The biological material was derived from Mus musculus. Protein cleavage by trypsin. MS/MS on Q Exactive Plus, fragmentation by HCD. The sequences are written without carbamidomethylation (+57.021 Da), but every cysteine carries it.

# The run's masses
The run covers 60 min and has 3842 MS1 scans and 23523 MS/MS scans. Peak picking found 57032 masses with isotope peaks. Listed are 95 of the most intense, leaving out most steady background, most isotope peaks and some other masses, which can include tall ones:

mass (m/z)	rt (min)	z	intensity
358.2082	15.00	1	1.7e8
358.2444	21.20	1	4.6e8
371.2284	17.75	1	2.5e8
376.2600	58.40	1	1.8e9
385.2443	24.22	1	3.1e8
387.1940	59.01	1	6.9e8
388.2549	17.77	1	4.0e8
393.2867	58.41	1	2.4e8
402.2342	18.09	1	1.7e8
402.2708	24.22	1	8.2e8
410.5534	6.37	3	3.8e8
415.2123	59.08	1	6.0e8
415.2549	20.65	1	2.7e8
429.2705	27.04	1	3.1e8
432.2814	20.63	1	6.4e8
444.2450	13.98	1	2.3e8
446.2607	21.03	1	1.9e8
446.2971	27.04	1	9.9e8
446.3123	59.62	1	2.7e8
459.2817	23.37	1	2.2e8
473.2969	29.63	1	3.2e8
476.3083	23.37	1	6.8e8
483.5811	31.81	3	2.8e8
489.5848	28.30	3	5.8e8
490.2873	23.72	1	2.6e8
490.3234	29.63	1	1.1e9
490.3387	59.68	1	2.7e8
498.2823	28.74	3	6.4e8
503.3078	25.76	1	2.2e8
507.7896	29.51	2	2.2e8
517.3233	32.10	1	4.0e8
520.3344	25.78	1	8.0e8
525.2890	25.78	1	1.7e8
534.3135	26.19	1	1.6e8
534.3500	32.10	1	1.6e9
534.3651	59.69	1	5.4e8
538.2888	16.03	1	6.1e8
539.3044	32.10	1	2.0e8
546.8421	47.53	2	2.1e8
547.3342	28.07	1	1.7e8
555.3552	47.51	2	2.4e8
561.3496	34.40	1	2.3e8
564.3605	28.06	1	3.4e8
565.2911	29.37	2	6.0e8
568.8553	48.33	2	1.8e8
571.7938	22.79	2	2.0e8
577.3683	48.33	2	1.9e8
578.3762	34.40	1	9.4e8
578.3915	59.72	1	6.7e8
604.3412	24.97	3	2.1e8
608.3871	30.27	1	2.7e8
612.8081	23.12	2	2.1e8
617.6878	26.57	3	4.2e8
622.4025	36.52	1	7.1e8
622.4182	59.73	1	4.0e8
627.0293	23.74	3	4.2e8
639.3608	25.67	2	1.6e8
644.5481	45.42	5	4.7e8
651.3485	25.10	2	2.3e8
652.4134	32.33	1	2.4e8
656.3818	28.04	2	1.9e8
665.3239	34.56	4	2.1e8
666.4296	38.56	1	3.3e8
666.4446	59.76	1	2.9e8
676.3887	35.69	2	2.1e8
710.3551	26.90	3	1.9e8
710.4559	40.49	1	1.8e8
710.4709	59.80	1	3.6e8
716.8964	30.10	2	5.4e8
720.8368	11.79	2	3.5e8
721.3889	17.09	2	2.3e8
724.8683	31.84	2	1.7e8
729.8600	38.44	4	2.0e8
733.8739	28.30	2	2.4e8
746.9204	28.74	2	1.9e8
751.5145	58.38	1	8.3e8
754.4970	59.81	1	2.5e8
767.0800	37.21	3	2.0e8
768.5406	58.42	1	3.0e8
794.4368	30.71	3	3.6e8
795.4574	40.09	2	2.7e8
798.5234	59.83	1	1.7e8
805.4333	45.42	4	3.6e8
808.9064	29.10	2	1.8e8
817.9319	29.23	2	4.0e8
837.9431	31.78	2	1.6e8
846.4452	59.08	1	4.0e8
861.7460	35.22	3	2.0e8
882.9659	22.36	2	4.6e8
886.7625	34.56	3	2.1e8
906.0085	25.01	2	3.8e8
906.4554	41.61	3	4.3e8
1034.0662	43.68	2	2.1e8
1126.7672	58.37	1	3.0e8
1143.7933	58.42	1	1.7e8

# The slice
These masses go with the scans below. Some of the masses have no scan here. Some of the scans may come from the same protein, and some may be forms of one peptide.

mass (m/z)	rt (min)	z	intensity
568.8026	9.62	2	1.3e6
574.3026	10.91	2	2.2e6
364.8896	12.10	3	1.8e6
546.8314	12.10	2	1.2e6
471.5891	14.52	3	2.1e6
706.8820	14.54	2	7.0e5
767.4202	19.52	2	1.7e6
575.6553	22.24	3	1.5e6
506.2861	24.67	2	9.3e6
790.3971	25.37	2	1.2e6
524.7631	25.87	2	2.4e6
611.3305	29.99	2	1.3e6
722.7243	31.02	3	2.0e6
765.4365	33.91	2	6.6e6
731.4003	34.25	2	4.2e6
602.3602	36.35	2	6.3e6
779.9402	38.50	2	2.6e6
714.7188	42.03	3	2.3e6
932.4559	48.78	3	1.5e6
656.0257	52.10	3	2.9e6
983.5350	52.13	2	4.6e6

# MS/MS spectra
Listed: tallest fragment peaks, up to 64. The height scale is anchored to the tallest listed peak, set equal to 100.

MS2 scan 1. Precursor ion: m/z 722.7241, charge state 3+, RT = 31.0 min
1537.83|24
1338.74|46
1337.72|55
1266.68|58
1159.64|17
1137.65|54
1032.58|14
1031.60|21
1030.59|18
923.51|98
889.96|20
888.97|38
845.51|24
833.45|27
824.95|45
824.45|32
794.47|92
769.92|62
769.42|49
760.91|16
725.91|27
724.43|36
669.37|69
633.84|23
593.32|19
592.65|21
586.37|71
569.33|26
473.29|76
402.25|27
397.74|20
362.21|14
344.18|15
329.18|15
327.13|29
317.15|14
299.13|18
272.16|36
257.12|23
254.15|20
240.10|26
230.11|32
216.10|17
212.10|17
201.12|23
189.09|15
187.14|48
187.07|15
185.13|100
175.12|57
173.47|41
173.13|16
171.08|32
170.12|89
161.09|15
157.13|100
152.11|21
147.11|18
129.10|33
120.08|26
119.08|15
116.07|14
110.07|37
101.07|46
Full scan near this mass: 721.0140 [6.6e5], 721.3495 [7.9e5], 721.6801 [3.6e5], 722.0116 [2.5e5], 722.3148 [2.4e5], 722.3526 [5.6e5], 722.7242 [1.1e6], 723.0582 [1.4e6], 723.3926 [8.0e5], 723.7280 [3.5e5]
Peak assignments:
y1 +R: 175.12
y3 +NL: 402.25
y4 +A: 473.29
y5 +L: 586.37
y6(2+) +H: 362.21
y7 +A: 794.47
y7(2+): 397.74
y8 +E: 923.51
y9 +K(+86.04): 1137.65
y9(2+): 569.33
y10 +E: 1266.68
y10(2+): 633.84
y11 +A: 1337.72
y11(2+): 669.37
y12(2+) +L: 725.91
y13 +S: 1537.83
y13(2+): 769.42
y14(2+) +Q: 833.45
b2 +LA: 185.13
b3 +S: 272.16
y13-NH3(2+): 760.91
y14-H2O(2+): 824.45
y14-NH3(2+): 824.95
y15-NH3(2+): 888.97
b3-H2O: 254.15
a2: 157.13
int(ST-CO): 161.09
int(ST-H2O): 171.08
int(SL-CO): 173.13
int(ST): 189.09
int(SL): 201.12
int(TQ-H2O): 212.10
int(QS): 216.10
int(TQ): 230.11
int(QQ): 257.12
int(STQ-H2O): 299.13
int(STQ): 317.15
int(QSL): 329.18
int(EK(+86.04)): 344.18
imm(Q): 101.07
imm(H): 110.07
Match: LASTQQSLAEK(+86.04)EAHLANLR (very likely)
Source protein: ERC protein 2 (Erc2, Q6PH08)

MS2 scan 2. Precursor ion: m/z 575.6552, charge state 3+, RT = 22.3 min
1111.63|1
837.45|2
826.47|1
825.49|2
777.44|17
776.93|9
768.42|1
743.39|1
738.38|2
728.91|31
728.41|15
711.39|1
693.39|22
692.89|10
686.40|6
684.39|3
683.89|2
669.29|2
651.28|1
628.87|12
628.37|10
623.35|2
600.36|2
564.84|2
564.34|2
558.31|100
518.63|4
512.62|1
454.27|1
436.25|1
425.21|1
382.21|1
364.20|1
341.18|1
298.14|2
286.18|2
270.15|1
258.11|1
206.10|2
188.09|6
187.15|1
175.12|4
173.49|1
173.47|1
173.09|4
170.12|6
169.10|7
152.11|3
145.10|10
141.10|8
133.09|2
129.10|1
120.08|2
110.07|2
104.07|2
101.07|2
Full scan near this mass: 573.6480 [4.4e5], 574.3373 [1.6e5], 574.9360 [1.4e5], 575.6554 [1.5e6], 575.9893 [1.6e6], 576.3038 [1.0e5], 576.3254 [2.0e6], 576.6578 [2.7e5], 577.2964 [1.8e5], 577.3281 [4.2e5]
Peak assignments:
y1 +R: 175.12
y6: 686.40
y9(2+) +AK(+86.04)R: 564.34
y11(2+) +GA: 628.37
y12(2+) +E: 692.89
y13(2+) +A: 728.41
y14(2+) +P: 776.93
b2 +TA: 173.09
b3 +P: 270.15
b4 +A: 341.18
y7-NH3: 825.49
y12-H2O(2+): 683.89
y14-NH3(2+): 768.42
b14-H2O(2+): 693.39
a2: 145.10
int(AEG): 258.11
int(PAE): 298.14
imm(F): 120.08
y9(2+) isotope: 564.84
y11(2+) isotope: 628.87
Match: TAPAEGAAK(+86.04)RPPGLFR (toss-up)
Source protein: G protein-regulated inducer of neurite outgrowth 1 (Gprin1, Q3UNH4), if the peptide is right

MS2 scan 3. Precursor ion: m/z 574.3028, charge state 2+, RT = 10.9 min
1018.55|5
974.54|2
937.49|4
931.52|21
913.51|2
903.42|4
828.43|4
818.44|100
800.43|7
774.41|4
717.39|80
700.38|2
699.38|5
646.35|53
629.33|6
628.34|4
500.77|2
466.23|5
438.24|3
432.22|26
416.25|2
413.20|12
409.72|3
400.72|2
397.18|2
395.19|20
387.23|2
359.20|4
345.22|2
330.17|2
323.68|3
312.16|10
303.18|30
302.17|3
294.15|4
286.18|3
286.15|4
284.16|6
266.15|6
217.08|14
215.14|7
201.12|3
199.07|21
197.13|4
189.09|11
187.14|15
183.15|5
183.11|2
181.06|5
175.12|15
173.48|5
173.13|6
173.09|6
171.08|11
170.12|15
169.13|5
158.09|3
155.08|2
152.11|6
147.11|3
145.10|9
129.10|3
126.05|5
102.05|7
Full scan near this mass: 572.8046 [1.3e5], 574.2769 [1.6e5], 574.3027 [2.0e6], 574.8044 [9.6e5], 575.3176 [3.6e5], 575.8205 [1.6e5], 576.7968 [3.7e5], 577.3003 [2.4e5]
Peak assignments:
y1 +R: 175.12
y2 +Q: 303.18
y3 +E: 432.22
y4 +K(+86.04): 646.35
y4(2+): 323.68
y5 +A: 717.39
y5(2+): 359.20
y6 +T: 818.44
y6(2+): 409.72
y7 +L: 931.52
y8 +S: 1018.55
b2 +ES: 217.08
b3 +L: 330.17
y1-NH3: 158.09
y2-NH3: 286.15
y4-H2O: 628.34
y4-NH3: 629.33
y5-H2O: 699.38
y6-H2O: 800.43
y6-H2O(2+): 400.72
y7-H2O: 913.51
y8-H2O(2+): 500.77
b2-H2O: 199.07
b3-H2O: 312.16
b4-H2O: 413.20
a1: 102.05
a2: 189.09
a3: 302.17
int(TA-CO): 145.10
int(TA-H2O): 155.08
int(TA): 173.09
int(SL-CO): 173.13
int(SL-H2O): 183.11
int(LT-CO): 187.14
int(LT-H2O): 197.13
int(SL): 201.12
int(LT): 215.14
int(AK(+86.04)): 286.18
int(TAK(+86.04)): 387.23
Match: ESLTAK(+86.04)EQR (very likely)
Source protein: ERC protein 2 (Erc2, Q6PH08) (or a close relative)

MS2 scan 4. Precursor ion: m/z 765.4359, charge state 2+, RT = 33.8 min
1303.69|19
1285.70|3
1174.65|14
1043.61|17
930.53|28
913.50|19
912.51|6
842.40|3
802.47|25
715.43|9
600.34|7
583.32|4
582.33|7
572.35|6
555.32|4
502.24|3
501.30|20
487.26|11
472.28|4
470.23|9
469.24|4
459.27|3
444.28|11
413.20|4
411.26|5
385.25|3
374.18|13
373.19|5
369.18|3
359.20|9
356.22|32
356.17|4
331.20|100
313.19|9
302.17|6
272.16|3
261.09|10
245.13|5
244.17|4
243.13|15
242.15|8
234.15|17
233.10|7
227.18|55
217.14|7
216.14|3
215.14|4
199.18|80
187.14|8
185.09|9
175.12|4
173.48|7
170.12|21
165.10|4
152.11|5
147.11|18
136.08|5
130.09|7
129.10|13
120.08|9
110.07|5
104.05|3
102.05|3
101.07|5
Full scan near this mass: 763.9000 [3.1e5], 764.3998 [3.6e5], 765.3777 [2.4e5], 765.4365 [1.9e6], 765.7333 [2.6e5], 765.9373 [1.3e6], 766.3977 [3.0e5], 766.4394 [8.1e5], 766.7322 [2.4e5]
Peak assignments:
y1 +K: 147.11
y2 +S: 234.15
y3 +P: 331.20
y4 +L: 444.28
y5 +G: 501.30
y6 +K(+86.04): 715.43
y7 +S: 802.47
y8 +Q: 930.53
y9 +L: 1043.61
y10 +M: 1174.65
y11 +E: 1303.69
b2 +LL: 227.18
b3 +E: 356.22
b4 +M: 487.26
b5 +L: 600.34
y1-H2O: 129.10
y1-NH3: 130.09
y2-H2O: 216.14
y3-H2O: 313.19
y8-H2O: 912.51
y8-NH3: 913.50
y11-H2O: 1285.70
b4-H2O: 469.24
b5-H2O: 582.33
a2: 199.18
a5: 572.35
int(PS): 185.09
int(LE-CO): 215.14
int(ML-CO): 217.14
int(EM-CO): 233.10
int(LQ): 242.15
int(LE): 243.13
int(K(+86.04)G-CO): 244.17
int(ML): 245.13
int(EM): 261.09
int(K(+86.04)G): 272.16
int(SK(+86.04)): 302.17
int(LEM-H2O): 356.17
int(MLQ): 373.19
int(LEM): 374.18
int(K(+86.04)GL): 385.25
int(SK(+86.04)GL): 472.28
int(EMLQ): 502.24
imm(Q): 101.07
imm(E): 102.05
imm(M): 104.05
Match: LLEMLQSK(+86.04)GLPSK (very likely)
Source protein: ERC protein 2 (Erc2, Q6PH08)

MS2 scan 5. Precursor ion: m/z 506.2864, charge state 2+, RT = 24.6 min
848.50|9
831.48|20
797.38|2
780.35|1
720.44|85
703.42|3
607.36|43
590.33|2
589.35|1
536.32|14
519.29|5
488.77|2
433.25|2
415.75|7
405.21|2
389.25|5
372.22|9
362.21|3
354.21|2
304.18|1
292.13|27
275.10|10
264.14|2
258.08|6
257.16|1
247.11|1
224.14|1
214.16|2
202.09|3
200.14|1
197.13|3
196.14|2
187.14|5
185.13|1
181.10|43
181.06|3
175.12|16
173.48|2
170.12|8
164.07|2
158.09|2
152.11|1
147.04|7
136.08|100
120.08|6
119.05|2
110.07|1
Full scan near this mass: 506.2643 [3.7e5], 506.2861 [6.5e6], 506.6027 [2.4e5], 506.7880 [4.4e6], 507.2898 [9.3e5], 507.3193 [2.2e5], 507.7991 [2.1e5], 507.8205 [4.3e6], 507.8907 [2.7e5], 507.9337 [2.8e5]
Peak assignments:
y1 +R: 175.12
y2 +K(+86.04): 389.25
y3 +F: 536.32
y4 +A: 607.36
y4(2+): 304.18
y5 +L: 720.44
y6 +Q: 848.50
b2 +YQ: 292.13
b3 +L: 405.21
y1-NH3: 158.09
y2-NH3: 372.22
y3-NH3: 519.29
y4-H2O: 589.35
y4-NH3: 590.33
y5-NH3: 703.42
y6-NH3: 831.48
b2-NH3: 275.10
a2: 264.14
int(LA): 185.13
int(FK(+86.04)): 362.21
int(AFK(+86.04)): 433.25
imm(F): 120.08
imm(Y): 136.08
Match: YQLAFK(+86.04)R (very likely)
Source protein: Guanine nucleotide-binding protein G(I)/G(S)/G(O) subunit gamma-13 (Gng13, Q9JMF3)

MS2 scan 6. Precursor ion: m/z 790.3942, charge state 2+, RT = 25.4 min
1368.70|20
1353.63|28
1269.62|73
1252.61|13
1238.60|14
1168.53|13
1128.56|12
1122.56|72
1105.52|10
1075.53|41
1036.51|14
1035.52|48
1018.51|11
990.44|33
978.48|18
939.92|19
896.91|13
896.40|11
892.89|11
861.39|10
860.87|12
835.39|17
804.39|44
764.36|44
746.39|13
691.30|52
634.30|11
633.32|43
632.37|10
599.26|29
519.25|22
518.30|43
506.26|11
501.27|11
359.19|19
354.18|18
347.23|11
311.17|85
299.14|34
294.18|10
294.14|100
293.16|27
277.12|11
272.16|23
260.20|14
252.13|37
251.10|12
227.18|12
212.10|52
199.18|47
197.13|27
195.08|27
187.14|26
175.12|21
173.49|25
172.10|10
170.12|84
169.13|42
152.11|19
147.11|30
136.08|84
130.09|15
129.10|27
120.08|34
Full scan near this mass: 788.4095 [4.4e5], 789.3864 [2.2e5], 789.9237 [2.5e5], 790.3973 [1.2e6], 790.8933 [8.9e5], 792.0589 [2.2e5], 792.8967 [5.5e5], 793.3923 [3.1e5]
Peak assignments:
y1 +K: 147.11
y2 +L: 260.20
y3 +S: 347.23
y5 +GN: 518.30
y6 +D: 633.32
y7 +M: 764.36
y8 +K(+86.04): 978.48
y9 +G: 1035.52
y10 +S: 1122.56
y11 +F: 1269.62
y12 +V: 1368.70
b2 +NP: 212.10
b3 +V: 311.17
y1-H2O: 129.10
y1-NH3: 130.09
y5-NH3: 501.27
y10-NH3: 1105.52
y11-NH3: 1252.61
b2-NH3: 195.08
b3-H2O: 293.16
b3-NH3: 294.14
int(PV-CO): 169.13
int(PV): 197.13
int(GK(+86.04)): 272.16
int(SGK(+86.04)): 359.19
int(FSGK(+86.04)): 506.26
imm(F): 120.08
Match: NPVFSGK(+86.04)MDGNSLK (very likely)
Source protein: G protein-regulated inducer of neurite outgrowth 1 (Gprin1, Q3UNH4)

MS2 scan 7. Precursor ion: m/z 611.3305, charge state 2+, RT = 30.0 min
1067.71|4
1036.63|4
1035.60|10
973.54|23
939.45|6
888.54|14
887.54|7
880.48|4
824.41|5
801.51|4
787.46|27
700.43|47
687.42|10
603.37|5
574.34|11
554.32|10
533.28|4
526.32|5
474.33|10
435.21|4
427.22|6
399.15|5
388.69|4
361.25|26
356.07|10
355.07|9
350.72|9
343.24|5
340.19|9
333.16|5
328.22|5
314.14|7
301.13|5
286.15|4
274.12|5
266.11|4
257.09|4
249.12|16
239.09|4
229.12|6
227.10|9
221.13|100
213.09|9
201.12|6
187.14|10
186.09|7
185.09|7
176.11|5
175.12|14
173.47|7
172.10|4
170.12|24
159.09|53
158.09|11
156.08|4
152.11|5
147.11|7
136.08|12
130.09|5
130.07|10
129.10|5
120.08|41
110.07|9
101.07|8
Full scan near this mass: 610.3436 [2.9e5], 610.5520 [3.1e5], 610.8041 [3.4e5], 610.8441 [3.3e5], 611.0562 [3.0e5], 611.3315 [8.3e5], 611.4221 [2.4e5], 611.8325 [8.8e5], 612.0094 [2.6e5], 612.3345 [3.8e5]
Peak assignments:
y1 +K: 147.11
y2 +K(+86.04): 361.25
y3 +L: 474.33
y4 +E: 603.37
y5 +P: 700.43
y5(2+): 350.72
y6 +S: 787.46
y7 +W: 973.54
b2 +TF: 249.12
b3 +W: 435.21
y1-H2O: 129.10
y1-NH3: 130.09
y2-H2O: 343.24
a2: 221.13
int(SP): 185.09
int(PE): 227.10
int(WS): 274.12
int(SPE): 314.14
int(LK(+86.04)): 328.22
int(PEL): 340.19
int(PELK(+86.04)): 554.32
imm(F): 120.08
imm(W): 159.09
Match: TFWSPELK(+86.04)K (very likely)
Source protein: ERC protein 2 (Erc2, Q6PH08) (or a close relative)

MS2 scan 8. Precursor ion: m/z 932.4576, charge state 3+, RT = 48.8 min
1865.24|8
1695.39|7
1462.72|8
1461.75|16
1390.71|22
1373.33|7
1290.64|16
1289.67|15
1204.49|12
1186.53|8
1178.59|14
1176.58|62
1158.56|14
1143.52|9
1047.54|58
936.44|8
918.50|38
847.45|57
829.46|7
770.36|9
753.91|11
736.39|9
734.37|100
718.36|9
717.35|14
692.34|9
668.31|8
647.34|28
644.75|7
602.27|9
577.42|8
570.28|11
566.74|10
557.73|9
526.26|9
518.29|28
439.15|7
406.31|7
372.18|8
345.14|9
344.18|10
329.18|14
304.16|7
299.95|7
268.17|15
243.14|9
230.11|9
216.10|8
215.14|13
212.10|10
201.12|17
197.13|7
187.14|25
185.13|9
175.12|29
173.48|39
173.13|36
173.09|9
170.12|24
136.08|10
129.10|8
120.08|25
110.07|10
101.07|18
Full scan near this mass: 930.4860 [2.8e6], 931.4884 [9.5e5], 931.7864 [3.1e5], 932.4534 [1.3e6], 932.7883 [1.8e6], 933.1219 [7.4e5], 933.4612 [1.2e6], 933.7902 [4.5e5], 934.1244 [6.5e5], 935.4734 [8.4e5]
Peak assignments:
y1 +R: 175.12
y2 +E: 304.16
y3 +K(+86.04): 518.29
y4 +E: 647.34
y5 +S: 734.37
y6 +L: 847.45
y7 +A: 918.50
y8 +E: 1047.54
y9 +E: 1176.58
y10 +L: 1289.67
y11 +T: 1390.71
y12 +A: 1461.75
b2 +SL: 201.12
b3 +Q: 329.18
y5-NH3: 717.35
y9-H2O: 1158.56
b12-NH3: 1204.49
a2: 173.13
int(TA): 173.09
int(AL): 185.13
int(TL-CO): 187.14
int(TL-H2O): 197.13
int(QT-H2O): 212.10
int(TL): 215.14
int(NT): 216.10
int(QT): 230.11
int(LE): 243.14
int(EK(+86.04)): 344.18
int(QTD): 345.14
imm(Q): 101.07
Match: SLQTDSSNTDTALATLEEALSEK(+86.04)ER (very likely)
Source protein: ERC protein 2 (Erc2, Q6PH08)

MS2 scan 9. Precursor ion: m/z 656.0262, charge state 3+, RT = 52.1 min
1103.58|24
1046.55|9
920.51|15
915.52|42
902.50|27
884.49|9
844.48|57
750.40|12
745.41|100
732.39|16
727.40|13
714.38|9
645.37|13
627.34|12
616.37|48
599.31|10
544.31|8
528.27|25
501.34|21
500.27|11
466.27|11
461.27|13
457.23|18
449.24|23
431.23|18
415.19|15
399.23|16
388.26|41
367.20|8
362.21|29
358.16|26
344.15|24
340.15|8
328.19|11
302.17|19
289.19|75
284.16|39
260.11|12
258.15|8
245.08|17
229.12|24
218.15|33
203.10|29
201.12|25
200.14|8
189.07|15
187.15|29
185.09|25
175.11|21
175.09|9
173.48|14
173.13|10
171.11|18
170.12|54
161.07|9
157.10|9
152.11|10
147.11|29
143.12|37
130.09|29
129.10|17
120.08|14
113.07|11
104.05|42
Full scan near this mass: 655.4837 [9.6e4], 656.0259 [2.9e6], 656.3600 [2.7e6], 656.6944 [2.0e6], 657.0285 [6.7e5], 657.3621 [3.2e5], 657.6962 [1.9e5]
Peak assignments:
y1 +K: 147.11
y2 +A: 218.15
y3 +A: 289.19
y4 +V: 388.26
y5 +L: 501.34
y6 +D: 616.37
y7 +E: 745.41
y8 +V: 844.48
y9 +A: 915.52
y10 +M: 1046.55
y11 +G: 1103.58
b2 +TT: 203.10
b3 +V: 302.17
b4 +F: 449.24
b6 +K(+86.04)S: 750.40
b8 +LG: 920.51
y1-H2O: 129.10
y1-NH3: 130.09
y2-H2O: 200.14
y2-NH3: 201.12
y7-H2O: 727.40
b2-H2O: 185.09
b3-H2O: 284.16
b4-H2O: 431.23
b5-H2O: 645.37
b6-H2O: 732.39
b8-H2O: 902.50
a2: 175.11
int(LG-CO): 143.12
int(GM-CO): 161.07
int(LG): 171.11
int(GM): 189.07
int(VE): 229.12
int(ED): 245.08
int(SLG): 258.15
int(GMA): 260.11
int(DLV): 328.19
int(EDL-H2O): 340.15
int(VED): 344.15
int(EDL): 358.16
int(FK(+86.04)): 362.21
int(DLVA): 399.23
int(AVED): 415.19
int(VEDL): 457.23
imm(M): 104.05
imm(F): 120.08
Match: TTVFK(+86.04)SLGMAVEDLVAAK (very likely)
Source protein: Ketimine reductase mu-crystallin (Crym, O54983)

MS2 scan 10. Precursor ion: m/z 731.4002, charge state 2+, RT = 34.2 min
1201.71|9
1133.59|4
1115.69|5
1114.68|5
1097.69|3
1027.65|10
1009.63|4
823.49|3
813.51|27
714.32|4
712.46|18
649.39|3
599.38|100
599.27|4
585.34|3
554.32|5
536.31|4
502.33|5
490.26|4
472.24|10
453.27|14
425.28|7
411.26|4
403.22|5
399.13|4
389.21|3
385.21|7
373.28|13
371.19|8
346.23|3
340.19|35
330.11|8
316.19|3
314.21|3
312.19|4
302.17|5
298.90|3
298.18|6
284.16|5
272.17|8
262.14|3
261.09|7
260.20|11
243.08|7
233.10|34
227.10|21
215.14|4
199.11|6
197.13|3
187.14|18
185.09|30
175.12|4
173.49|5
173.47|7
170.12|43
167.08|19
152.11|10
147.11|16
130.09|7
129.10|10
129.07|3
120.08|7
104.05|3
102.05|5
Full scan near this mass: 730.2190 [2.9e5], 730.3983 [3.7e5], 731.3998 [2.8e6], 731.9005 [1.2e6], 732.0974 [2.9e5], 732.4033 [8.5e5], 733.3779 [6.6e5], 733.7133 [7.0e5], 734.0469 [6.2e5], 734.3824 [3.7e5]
Peak assignments:
y1 +K: 147.11
y2 +L: 260.20
y3 +L: 373.28
y4 +E: 502.33
y5 +P: 599.38
y6 +I: 712.46
y7 +T: 813.51
y8 +K(+86.04): 1027.65
y9 +S: 1114.68
y10 +S: 1201.71
b2 +EM: 261.09
y1-H2O: 129.10
y1-NH3: 130.09
y8-H2O: 1009.63
b2-H2O: 243.08
b3-H2O: 330.11
a1: 102.05
a2: 233.10
int(TI-CO): 187.14
int(TI-H2O): 197.13
int(PE-CO): 199.11
int(TI): 215.14
int(PE): 227.10
int(SK(+86.04)-H2O): 284.16
int(K(+86.04)T-H2O): 298.18
int(SK(+86.04)): 302.17
int(TIP): 312.19
int(K(+86.04)T): 316.19
int(IPE): 340.19
int(SSK(+86.04)-H2O): 371.19
int(SK(+86.04)T-H2O): 385.21
int(SSK(+86.04)): 389.21
int(SK(+86.04)T): 403.22
int(IPEL): 453.27
imm(M): 104.05
y9 isotope: 1115.69
Match: EMSSK(+86.04)TIPELLK (very likely)
Source protein: Guanine nucleotide-binding protein G(I)/G(S)/G(O) subunit gamma-13 (Gng13, Q9JMF3)

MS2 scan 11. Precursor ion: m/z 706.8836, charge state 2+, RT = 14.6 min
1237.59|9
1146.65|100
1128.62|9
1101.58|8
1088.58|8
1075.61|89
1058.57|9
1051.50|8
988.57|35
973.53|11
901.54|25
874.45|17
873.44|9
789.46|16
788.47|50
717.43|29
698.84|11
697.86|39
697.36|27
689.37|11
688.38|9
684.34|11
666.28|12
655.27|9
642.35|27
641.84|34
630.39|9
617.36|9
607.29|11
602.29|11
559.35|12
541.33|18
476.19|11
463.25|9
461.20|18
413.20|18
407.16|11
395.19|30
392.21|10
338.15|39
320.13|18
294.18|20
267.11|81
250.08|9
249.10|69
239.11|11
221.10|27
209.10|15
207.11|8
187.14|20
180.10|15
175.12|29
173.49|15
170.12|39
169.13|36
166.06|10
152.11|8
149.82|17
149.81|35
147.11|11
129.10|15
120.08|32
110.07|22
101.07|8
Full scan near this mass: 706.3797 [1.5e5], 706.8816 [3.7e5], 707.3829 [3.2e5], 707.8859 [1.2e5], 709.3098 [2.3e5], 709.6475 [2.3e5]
Peak assignments:
y1 +R: 175.12
y4 +GLK(+86.04): 559.35
y5 +A: 630.39
y6 +S: 717.43
y7 +A: 788.47
y8 +L: 901.54
y9 +S: 988.57
y10 +S: 1075.61
y11 +A: 1146.65
y12(2+) +H: 642.35
b2 +EH: 267.11
b3 +A: 338.15
y10-NH3: 1058.57
y11-H2O: 1128.62
b2-H2O: 249.10
b3-H2O: 320.13
b4-H2O: 407.16
b6-H2O: 607.29
a2: 239.11
int(HA): 209.10
imm(H): 110.07
Match: EHASSLASAGLK(+86.04)R (very likely)
Source protein: ERC protein 2 (Erc2, Q6PH08)

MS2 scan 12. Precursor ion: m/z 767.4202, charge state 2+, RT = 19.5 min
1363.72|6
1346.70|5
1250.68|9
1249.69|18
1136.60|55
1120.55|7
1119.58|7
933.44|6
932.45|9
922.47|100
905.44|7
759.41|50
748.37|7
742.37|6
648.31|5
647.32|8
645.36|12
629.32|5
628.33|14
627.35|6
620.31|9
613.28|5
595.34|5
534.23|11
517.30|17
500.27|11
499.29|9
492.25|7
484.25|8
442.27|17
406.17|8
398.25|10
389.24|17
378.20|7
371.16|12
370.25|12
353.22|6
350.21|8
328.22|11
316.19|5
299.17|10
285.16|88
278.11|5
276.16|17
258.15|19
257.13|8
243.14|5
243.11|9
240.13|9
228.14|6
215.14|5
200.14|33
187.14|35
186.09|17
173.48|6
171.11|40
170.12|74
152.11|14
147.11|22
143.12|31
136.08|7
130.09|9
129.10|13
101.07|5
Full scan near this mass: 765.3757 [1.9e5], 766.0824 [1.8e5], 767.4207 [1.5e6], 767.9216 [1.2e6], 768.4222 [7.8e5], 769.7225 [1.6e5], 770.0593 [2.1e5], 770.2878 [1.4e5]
Peak assignments:
y1 +K: 147.11
y2 +E: 276.16
y3 +L: 389.24
y4 +Q: 517.30
y5 +Q: 645.36
y6 +N: 759.41
y7 +Y: 922.47
y8 +K(+86.04): 1136.60
y9 +L: 1249.69
y10 +N: 1363.72
b2 +VA: 171.11
b3 +N: 285.16
b4 +L: 398.25
y1-H2O: 129.10
y1-NH3: 130.09
y2-H2O: 258.15
y4-H2O: 499.29
y4-NH3: 500.27
y5-H2O: 627.35
y5-NH3: 628.33
y7-NH3: 905.44
y8-NH3: 1119.58
y10-NH3: 1346.70
b5-NH3: 595.34
a2: 143.12
a4: 370.25
int(AN): 186.09
int(NL-CO): 200.14
int(LE-CO): 215.14
int(NL): 228.14
int(NQ): 243.11
int(LE): 243.14
int(QQ): 257.13
int(YN): 278.11
int(ANL): 299.17
int(LK(+86.04)): 328.22
int(K(+86.04)Y-CO): 350.21
int(K(+86.04)Y): 378.20
int(YNQ): 406.17
int(NLK(+86.04)): 442.27
int(NQQL): 484.25
int(K(+86.04)YN): 492.25
int(YNQQ): 534.23
int(K(+86.04)YNQ): 620.31
imm(Q): 101.07
imm(Y): 136.08
Match: VANLK(+86.04)YNQQLEK (very likely)
Source protein: ERC protein 2 (Erc2, Q6PH08)

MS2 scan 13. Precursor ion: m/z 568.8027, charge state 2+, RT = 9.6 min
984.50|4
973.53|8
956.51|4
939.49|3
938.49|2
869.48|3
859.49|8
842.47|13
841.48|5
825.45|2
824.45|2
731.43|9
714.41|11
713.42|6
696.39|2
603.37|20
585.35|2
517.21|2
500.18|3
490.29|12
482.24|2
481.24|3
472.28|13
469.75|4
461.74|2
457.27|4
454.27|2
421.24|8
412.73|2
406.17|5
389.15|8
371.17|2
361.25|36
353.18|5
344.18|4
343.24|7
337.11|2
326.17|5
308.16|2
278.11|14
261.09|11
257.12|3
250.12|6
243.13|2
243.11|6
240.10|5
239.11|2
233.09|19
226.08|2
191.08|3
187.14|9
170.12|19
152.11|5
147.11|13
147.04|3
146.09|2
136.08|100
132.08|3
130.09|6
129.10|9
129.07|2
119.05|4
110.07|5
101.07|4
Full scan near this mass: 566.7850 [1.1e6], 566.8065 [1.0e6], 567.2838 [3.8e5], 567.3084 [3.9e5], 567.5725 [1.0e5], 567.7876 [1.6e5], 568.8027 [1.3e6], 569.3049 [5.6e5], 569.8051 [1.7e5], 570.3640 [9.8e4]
Peak assignments:
y1 +K: 147.11
y2 +K(+86.04): 361.25
y3 +E: 490.29
y4 +L: 603.37
y5 +Q: 731.43
y6 +Q: 859.49
y7 +N: 973.53
b2 +YN: 278.11
b3 +Q: 406.17
y1-H2O: 129.10
y1-NH3: 130.09
y2-H2O: 343.24
y3-H2O: 472.28
y5-H2O: 713.42
y5-NH3: 714.41
y6-H2O: 841.48
y6-NH3: 842.47
y6-H2O(2+): 421.24
y7-NH3: 956.51
b2-NH3: 261.09
b3-NH3: 389.15
b4-NH3: 517.21
a2: 250.12
int(NQ): 243.11
int(LE): 243.13
int(QQ): 257.12
int(EK(+86.04)-H2O): 326.17
int(EK(+86.04)): 344.18
imm(Q): 101.07
imm(Y): 136.08
Match: YNQQLEK(+86.04)K (very likely)
Source protein: ERC protein 2 (Erc2, Q6PH08)

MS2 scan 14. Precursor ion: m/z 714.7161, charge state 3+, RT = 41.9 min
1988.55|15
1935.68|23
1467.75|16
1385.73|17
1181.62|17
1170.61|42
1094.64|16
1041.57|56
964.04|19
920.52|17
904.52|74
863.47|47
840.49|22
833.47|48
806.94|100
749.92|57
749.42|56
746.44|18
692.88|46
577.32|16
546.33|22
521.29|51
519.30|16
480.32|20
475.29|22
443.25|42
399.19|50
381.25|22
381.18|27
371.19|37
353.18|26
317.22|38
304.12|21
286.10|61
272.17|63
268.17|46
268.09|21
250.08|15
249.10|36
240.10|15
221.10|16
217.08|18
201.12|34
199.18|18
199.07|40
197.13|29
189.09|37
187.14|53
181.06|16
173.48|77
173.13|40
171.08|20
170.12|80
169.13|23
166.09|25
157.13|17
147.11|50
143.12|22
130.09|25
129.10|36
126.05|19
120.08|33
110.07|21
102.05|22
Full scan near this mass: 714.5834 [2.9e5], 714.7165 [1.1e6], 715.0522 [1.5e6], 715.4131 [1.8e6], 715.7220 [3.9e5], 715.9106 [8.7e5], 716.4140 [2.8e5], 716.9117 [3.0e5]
Peak assignments:
y1 +K: 147.11
y3 +GL: 317.22
y5 +SA: 475.29
y6 +A: 546.33
y8 +SL: 746.44
y9 +S: 833.47
y10 +A: 904.52
y11 +H: 1041.57
y11(2+): 521.29
y12 +E: 1170.61
y13(2+) +K(+86.04): 692.88
y14(2+) +L: 749.42
y15(2+) +D: 806.94
y16(2+) +I: 863.47
b2 +ES: 217.08
b3 +S: 304.12
y1-H2O: 129.10
y1-NH3: 130.09
b2-H2O: 199.07
b3-H2O: 286.10
b4-H2O: 399.19
a1: 102.05
a2: 189.09
int(SL-CO): 173.13
int(SL): 201.12
int(DLK(+86.04)): 443.25
imm(H): 110.07
y14(2+) isotope: 749.92
Match: ESSLIDLK(+86.04)EHASSLASAGLK (very likely)
Source protein: ERC protein 2 (Erc2, Q6PH08)

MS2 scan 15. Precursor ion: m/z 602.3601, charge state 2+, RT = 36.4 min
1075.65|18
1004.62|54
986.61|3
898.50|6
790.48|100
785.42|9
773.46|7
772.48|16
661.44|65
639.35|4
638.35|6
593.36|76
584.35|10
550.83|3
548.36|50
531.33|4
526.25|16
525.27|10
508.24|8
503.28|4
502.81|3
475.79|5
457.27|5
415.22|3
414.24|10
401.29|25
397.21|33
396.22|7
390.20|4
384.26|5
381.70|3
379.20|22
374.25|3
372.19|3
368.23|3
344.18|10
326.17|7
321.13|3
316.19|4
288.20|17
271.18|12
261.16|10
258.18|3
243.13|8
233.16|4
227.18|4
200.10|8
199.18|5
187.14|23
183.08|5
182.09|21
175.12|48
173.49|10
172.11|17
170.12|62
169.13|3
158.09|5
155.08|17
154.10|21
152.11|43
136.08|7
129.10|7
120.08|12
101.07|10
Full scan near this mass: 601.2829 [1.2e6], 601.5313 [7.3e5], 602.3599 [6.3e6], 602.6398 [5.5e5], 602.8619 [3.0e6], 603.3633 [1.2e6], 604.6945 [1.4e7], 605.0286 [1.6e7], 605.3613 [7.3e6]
Peak assignments:
y1 +R: 175.12
y2 +L: 288.20
y3 +L: 401.29
y4 +F: 548.36
y5 +L: 661.44
y6 +E: 790.48
y7 +K(+86.04): 1004.62
y7(2+): 502.81
y8 +A: 1075.65
b2 +QA: 200.10
b3 +K(+86.04): 414.24
y1-NH3: 158.09
y2-NH3: 271.18
y3-NH3: 384.26
y4-NH3: 531.33
y6-H2O: 772.48
y6-NH3: 773.46
y7-H2O: 986.61
b2-H2O: 182.09
b2-NH3: 183.08
b3-H2O: 396.22
b3-NH3: 397.21
b4-H2O: 525.27
b4-NH3: 526.25
b5-H2O: 638.35
b6-H2O: 785.42
b7-H2O: 898.50
a1: 101.07
a2: 172.11
parent-H2O(2+): 593.36
int(LL-CO): 199.18
int(LL): 227.18
int(LF-CO): 233.16
int(EL): 243.13
int(LF): 261.16
int(K(+86.04)E-CO): 316.19
int(K(+86.04)E-H2O): 326.17
int(K(+86.04)E): 344.18
int(ELF-H2O): 372.19
int(LFL): 374.25
int(ELF): 390.20
int(K(+86.04)EL): 457.27
imm(F): 120.08
Match: QAK(+86.04)ELFLLR (very likely)
Source protein: ERC protein 2 (Erc2, Q6PH08) (or a close relative)

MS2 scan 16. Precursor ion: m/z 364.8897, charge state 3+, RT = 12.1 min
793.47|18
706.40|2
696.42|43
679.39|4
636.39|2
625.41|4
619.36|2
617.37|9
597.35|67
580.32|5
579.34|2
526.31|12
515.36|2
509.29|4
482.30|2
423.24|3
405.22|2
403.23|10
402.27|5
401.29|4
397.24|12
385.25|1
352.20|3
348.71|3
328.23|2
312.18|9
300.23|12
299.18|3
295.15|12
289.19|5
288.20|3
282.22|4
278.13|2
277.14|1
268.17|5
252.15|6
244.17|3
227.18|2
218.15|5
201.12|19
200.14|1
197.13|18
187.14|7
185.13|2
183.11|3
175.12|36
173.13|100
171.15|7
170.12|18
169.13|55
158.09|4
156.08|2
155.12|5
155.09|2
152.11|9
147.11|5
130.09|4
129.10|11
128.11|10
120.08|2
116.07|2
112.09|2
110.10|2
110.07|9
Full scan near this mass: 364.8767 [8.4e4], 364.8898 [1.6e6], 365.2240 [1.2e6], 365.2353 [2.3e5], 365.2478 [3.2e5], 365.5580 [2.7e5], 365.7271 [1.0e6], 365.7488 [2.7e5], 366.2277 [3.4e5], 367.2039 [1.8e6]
Peak assignments:
y1 +R: 175.12
y2 +H: 312.18
y3 +K(+86.04): 526.31
y4 +A: 597.35
y4(2+): 299.18
y5 +V: 696.42
y5(2+): 348.71
y6 +P: 793.47
b2 +TV: 201.12
y1-NH3: 158.09
y2-NH3: 295.15
y3-NH3: 509.29
y4-H2O: 579.34
y4-NH3: 580.32
y5-NH3: 679.39
b2-H2O: 183.11
a2: 173.13
int(VP-CO): 169.13
int(VP): 197.13
int(PVA): 268.17
int(K(+86.04)H): 352.20
int(VAK(+86.04)): 385.25
int(AK(+86.04)H): 423.24
int(PVAK(+86.04)): 482.30
int(PVAK(+86.04)H): 619.36
imm(H): 110.07
imm(R-NH3): 112.09
Match: TVVPVAK(+86.04)HR (very likely)
Source protein: Ketimine reductase mu-crystallin (Crym, O54983)

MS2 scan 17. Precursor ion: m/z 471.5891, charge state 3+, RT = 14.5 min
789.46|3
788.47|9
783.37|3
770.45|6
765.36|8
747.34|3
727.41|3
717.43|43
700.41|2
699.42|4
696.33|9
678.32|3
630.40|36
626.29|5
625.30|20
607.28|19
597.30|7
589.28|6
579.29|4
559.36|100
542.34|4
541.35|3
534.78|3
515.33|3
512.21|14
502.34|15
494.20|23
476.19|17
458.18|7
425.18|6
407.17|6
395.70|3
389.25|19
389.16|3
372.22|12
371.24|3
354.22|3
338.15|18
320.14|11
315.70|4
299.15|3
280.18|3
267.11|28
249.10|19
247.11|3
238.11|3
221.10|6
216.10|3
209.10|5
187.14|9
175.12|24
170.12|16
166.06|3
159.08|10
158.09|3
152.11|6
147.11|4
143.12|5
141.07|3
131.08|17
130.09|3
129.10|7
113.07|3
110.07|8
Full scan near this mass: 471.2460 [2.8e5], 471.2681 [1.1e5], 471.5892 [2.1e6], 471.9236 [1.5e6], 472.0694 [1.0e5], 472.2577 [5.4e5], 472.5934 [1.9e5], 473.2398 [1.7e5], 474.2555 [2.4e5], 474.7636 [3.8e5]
The same neutral mass as scan 11, in a different charge state and at about the same time. Recurring here: that scan's b2, b3, y1, y4, y5, y6 and y7.
Peak assignments:
y1 +R: 175.12
y2 +K(+86.04): 389.25
y3 +L: 502.34
y4 +G: 559.36
y4(2+): 280.18
y5 +A: 630.40
y5(2+): 315.70
y6 +S: 717.43
y7 +A: 788.47
b2 +EH: 267.11
b3 +A: 338.15
b4 +S: 425.18
b5 +S: 512.21
b6 +L: 625.30
b7 +A: 696.33
b8 +S: 783.37
y1-NH3: 158.09
y2-H2O: 371.24
y2-NH3: 372.22
y4-H2O: 541.35
y6-H2O: 699.42
y7-H2O: 770.45
b2-H2O: 249.10
b3-H2O: 320.14
b4-H2O: 407.17
b5-H2O: 494.20
b6-H2O: 607.28
b7-H2O: 678.32
b8-H2O: 765.36
a6: 597.30
int(AS-CO): 131.08
int(AS-H2O): 141.07
int(AS): 159.08
int(HA): 209.10
int(SAG): 216.10
imm(H): 110.07
Match: EHASSLASAGLK(+86.04)R (very likely)
Source protein: ERC protein 2 (Erc2, Q6PH08)

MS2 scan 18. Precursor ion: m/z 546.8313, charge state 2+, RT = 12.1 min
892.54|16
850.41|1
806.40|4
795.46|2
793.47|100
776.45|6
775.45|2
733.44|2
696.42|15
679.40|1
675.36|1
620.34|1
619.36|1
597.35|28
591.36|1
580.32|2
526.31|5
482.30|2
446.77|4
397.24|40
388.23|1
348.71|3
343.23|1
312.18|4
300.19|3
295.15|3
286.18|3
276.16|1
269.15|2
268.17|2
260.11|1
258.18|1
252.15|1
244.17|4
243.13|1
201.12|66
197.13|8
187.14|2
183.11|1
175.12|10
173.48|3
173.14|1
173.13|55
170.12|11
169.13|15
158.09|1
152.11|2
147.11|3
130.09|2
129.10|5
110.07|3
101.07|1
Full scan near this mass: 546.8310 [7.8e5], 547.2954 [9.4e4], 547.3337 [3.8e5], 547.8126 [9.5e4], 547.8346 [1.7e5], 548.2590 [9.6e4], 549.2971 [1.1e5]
The same neutral mass as scan 16, at another charge and at about the same time. Shared peaks include that scan's b2, y1, y2, y3, y4, y5, y5(2+) and y6.
Peak assignments:
y1 +R: 175.12
y2 +H: 312.18
y3 +K(+86.04): 526.31
y4 +A: 597.35
y5 +V: 696.42
y5(2+): 348.71
y6 +P: 793.47
y7 +V: 892.54
y7(2+): 446.77
b2 +TV: 201.12
b3 +V: 300.19
y1-NH3: 158.09
y2-NH3: 295.15
y4-NH3: 580.32
y6-NH3: 776.45
b2-H2O: 183.11
a2: 173.13
int(VP-CO): 169.13
int(VP): 197.13
int(AK(+86.04)-CO): 258.18
int(PVA): 268.17
int(AK(+86.04)): 286.18
int(PVAK(+86.04)): 482.30
imm(H): 110.07
Match: TVVPVAK(+86.04)HR (very likely)
Source protein: Ketimine reductase mu-crystallin (Crym, O54983)

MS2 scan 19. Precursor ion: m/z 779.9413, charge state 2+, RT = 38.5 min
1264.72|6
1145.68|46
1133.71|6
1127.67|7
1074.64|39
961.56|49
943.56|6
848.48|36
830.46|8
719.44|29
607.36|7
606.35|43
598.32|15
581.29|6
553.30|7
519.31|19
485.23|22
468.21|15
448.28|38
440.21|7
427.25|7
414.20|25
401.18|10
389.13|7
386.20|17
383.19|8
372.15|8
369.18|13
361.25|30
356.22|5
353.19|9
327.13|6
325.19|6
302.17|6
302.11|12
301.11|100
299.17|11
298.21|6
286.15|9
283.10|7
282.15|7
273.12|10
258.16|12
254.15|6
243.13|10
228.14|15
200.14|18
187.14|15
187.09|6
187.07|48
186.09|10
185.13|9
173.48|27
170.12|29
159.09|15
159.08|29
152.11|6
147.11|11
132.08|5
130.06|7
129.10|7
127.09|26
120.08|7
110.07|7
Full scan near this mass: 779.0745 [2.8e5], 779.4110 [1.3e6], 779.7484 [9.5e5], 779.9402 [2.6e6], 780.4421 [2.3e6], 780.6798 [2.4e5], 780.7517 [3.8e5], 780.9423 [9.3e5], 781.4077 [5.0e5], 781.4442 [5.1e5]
Peak assignments:
y1 +K: 147.11
y2 +K(+86.04): 361.25
y3 +S: 448.28
y4 +A: 519.31
y5 +S: 606.35
y6 +L: 719.44
y7 +E: 848.48
y8 +L: 961.56
y9 +L: 1074.64
y10 +A: 1145.68
b2 +DA: 187.07
b3 +N: 301.11
b4 +I: 414.20
b5 +A: 485.23
b6 +L: 598.32
y1-H2O: 129.10
y7-H2O: 830.46
y10-H2O: 1127.67
b3-H2O: 283.10
b5-NH3: 468.21
b6-NH3: 581.29
a2: 159.08
a3: 273.12
a4: 386.20
int(IA): 185.13
int(AN): 186.09
int(NI-CO): 200.14
int(NI): 228.14
int(LE): 243.13
int(IAL): 298.21
int(ANI): 299.17
int(SK(+86.04)): 302.17
int(LLE): 356.22
int(ALLE): 427.25
Match: DANIALLELSASK(+86.04)K (very likely)
Source protein: ERC protein 2 (Erc2, Q6PH08)

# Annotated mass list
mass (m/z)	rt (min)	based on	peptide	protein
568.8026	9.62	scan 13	YNQQLEK(+86.04)K	Erc2
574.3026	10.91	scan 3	ESLTAK(+86.04)EQR	Erc2 (or a close relative)
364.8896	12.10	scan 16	TVVPVAK(+86.04)HR	Crym
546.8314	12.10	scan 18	TVVPVAK(+86.04)HR	Crym
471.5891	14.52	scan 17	EHASSLASAGLK(+86.04)R	Erc2
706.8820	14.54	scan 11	EHASSLASAGLK(+86.04)R	Erc2
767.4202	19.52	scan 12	VANLK(+86.04)YNQQLEK	Erc2
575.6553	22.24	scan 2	TAPAEGAAK(+86.04)RPPGLFR (only a guess)	Gprin1, if the peptide is right
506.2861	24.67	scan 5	YQLAFK(+86.04)R	Gng13
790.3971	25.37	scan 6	NPVFSGK(+86.04)MDGNSLK	Gprin1
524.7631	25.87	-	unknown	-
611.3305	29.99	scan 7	TFWSPELK(+86.04)K	Erc2 (or a close relative)
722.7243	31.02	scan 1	LASTQQSLAEK(+86.04)EAHLANLR	Erc2
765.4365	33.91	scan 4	LLEMLQSK(+86.04)GLPSK	Erc2
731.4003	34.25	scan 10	EMSSK(+86.04)TIPELLK	Gng13
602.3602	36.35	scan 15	QAK(+86.04)ELFLLR	Erc2 (or a close relative)
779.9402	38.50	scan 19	DANIALLELSASK(+86.04)K	Erc2
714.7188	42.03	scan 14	ESSLIDLK(+86.04)EHASSLASAGLK	Erc2
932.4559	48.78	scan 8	SLQTDSSNTDTALATLEEALSEK(+86.04)ER	Erc2
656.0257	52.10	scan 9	TTVFK(+86.04)SLGMAVEDLVAAK	Crym
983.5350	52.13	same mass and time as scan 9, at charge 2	TTVFK(+86.04)SLGMAVEDLVAAK	Crym

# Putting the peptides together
- Scans 1, 3, 4, 7, 8, 11, 12, 13, 14, 15, 17 and 19: 11 peptides of ERC protein 2 (Erc2, Q6PH08). These scans cover residues 184-192, 273-281, 308-320, 476-484, 571-595, 640-660, 765-777, 823-841 and 867-880 of its 957 residues. 3 of the peptides could also come from a close relative.
- Scans 5 and 10: 2 peptides of Guanine nucleotide-binding protein G(I)/G(S)/G(O) subunit gamma-13 (Gng13, Q9JMF3). These scans cover residues 18-36 of its 67 residues.
- Scans 9, 16 and 18: 2 peptides of Ketimine reductase mu-crystallin (Crym, O54983). These scans cover residues 48-56 and 286-303 of its 313 residues.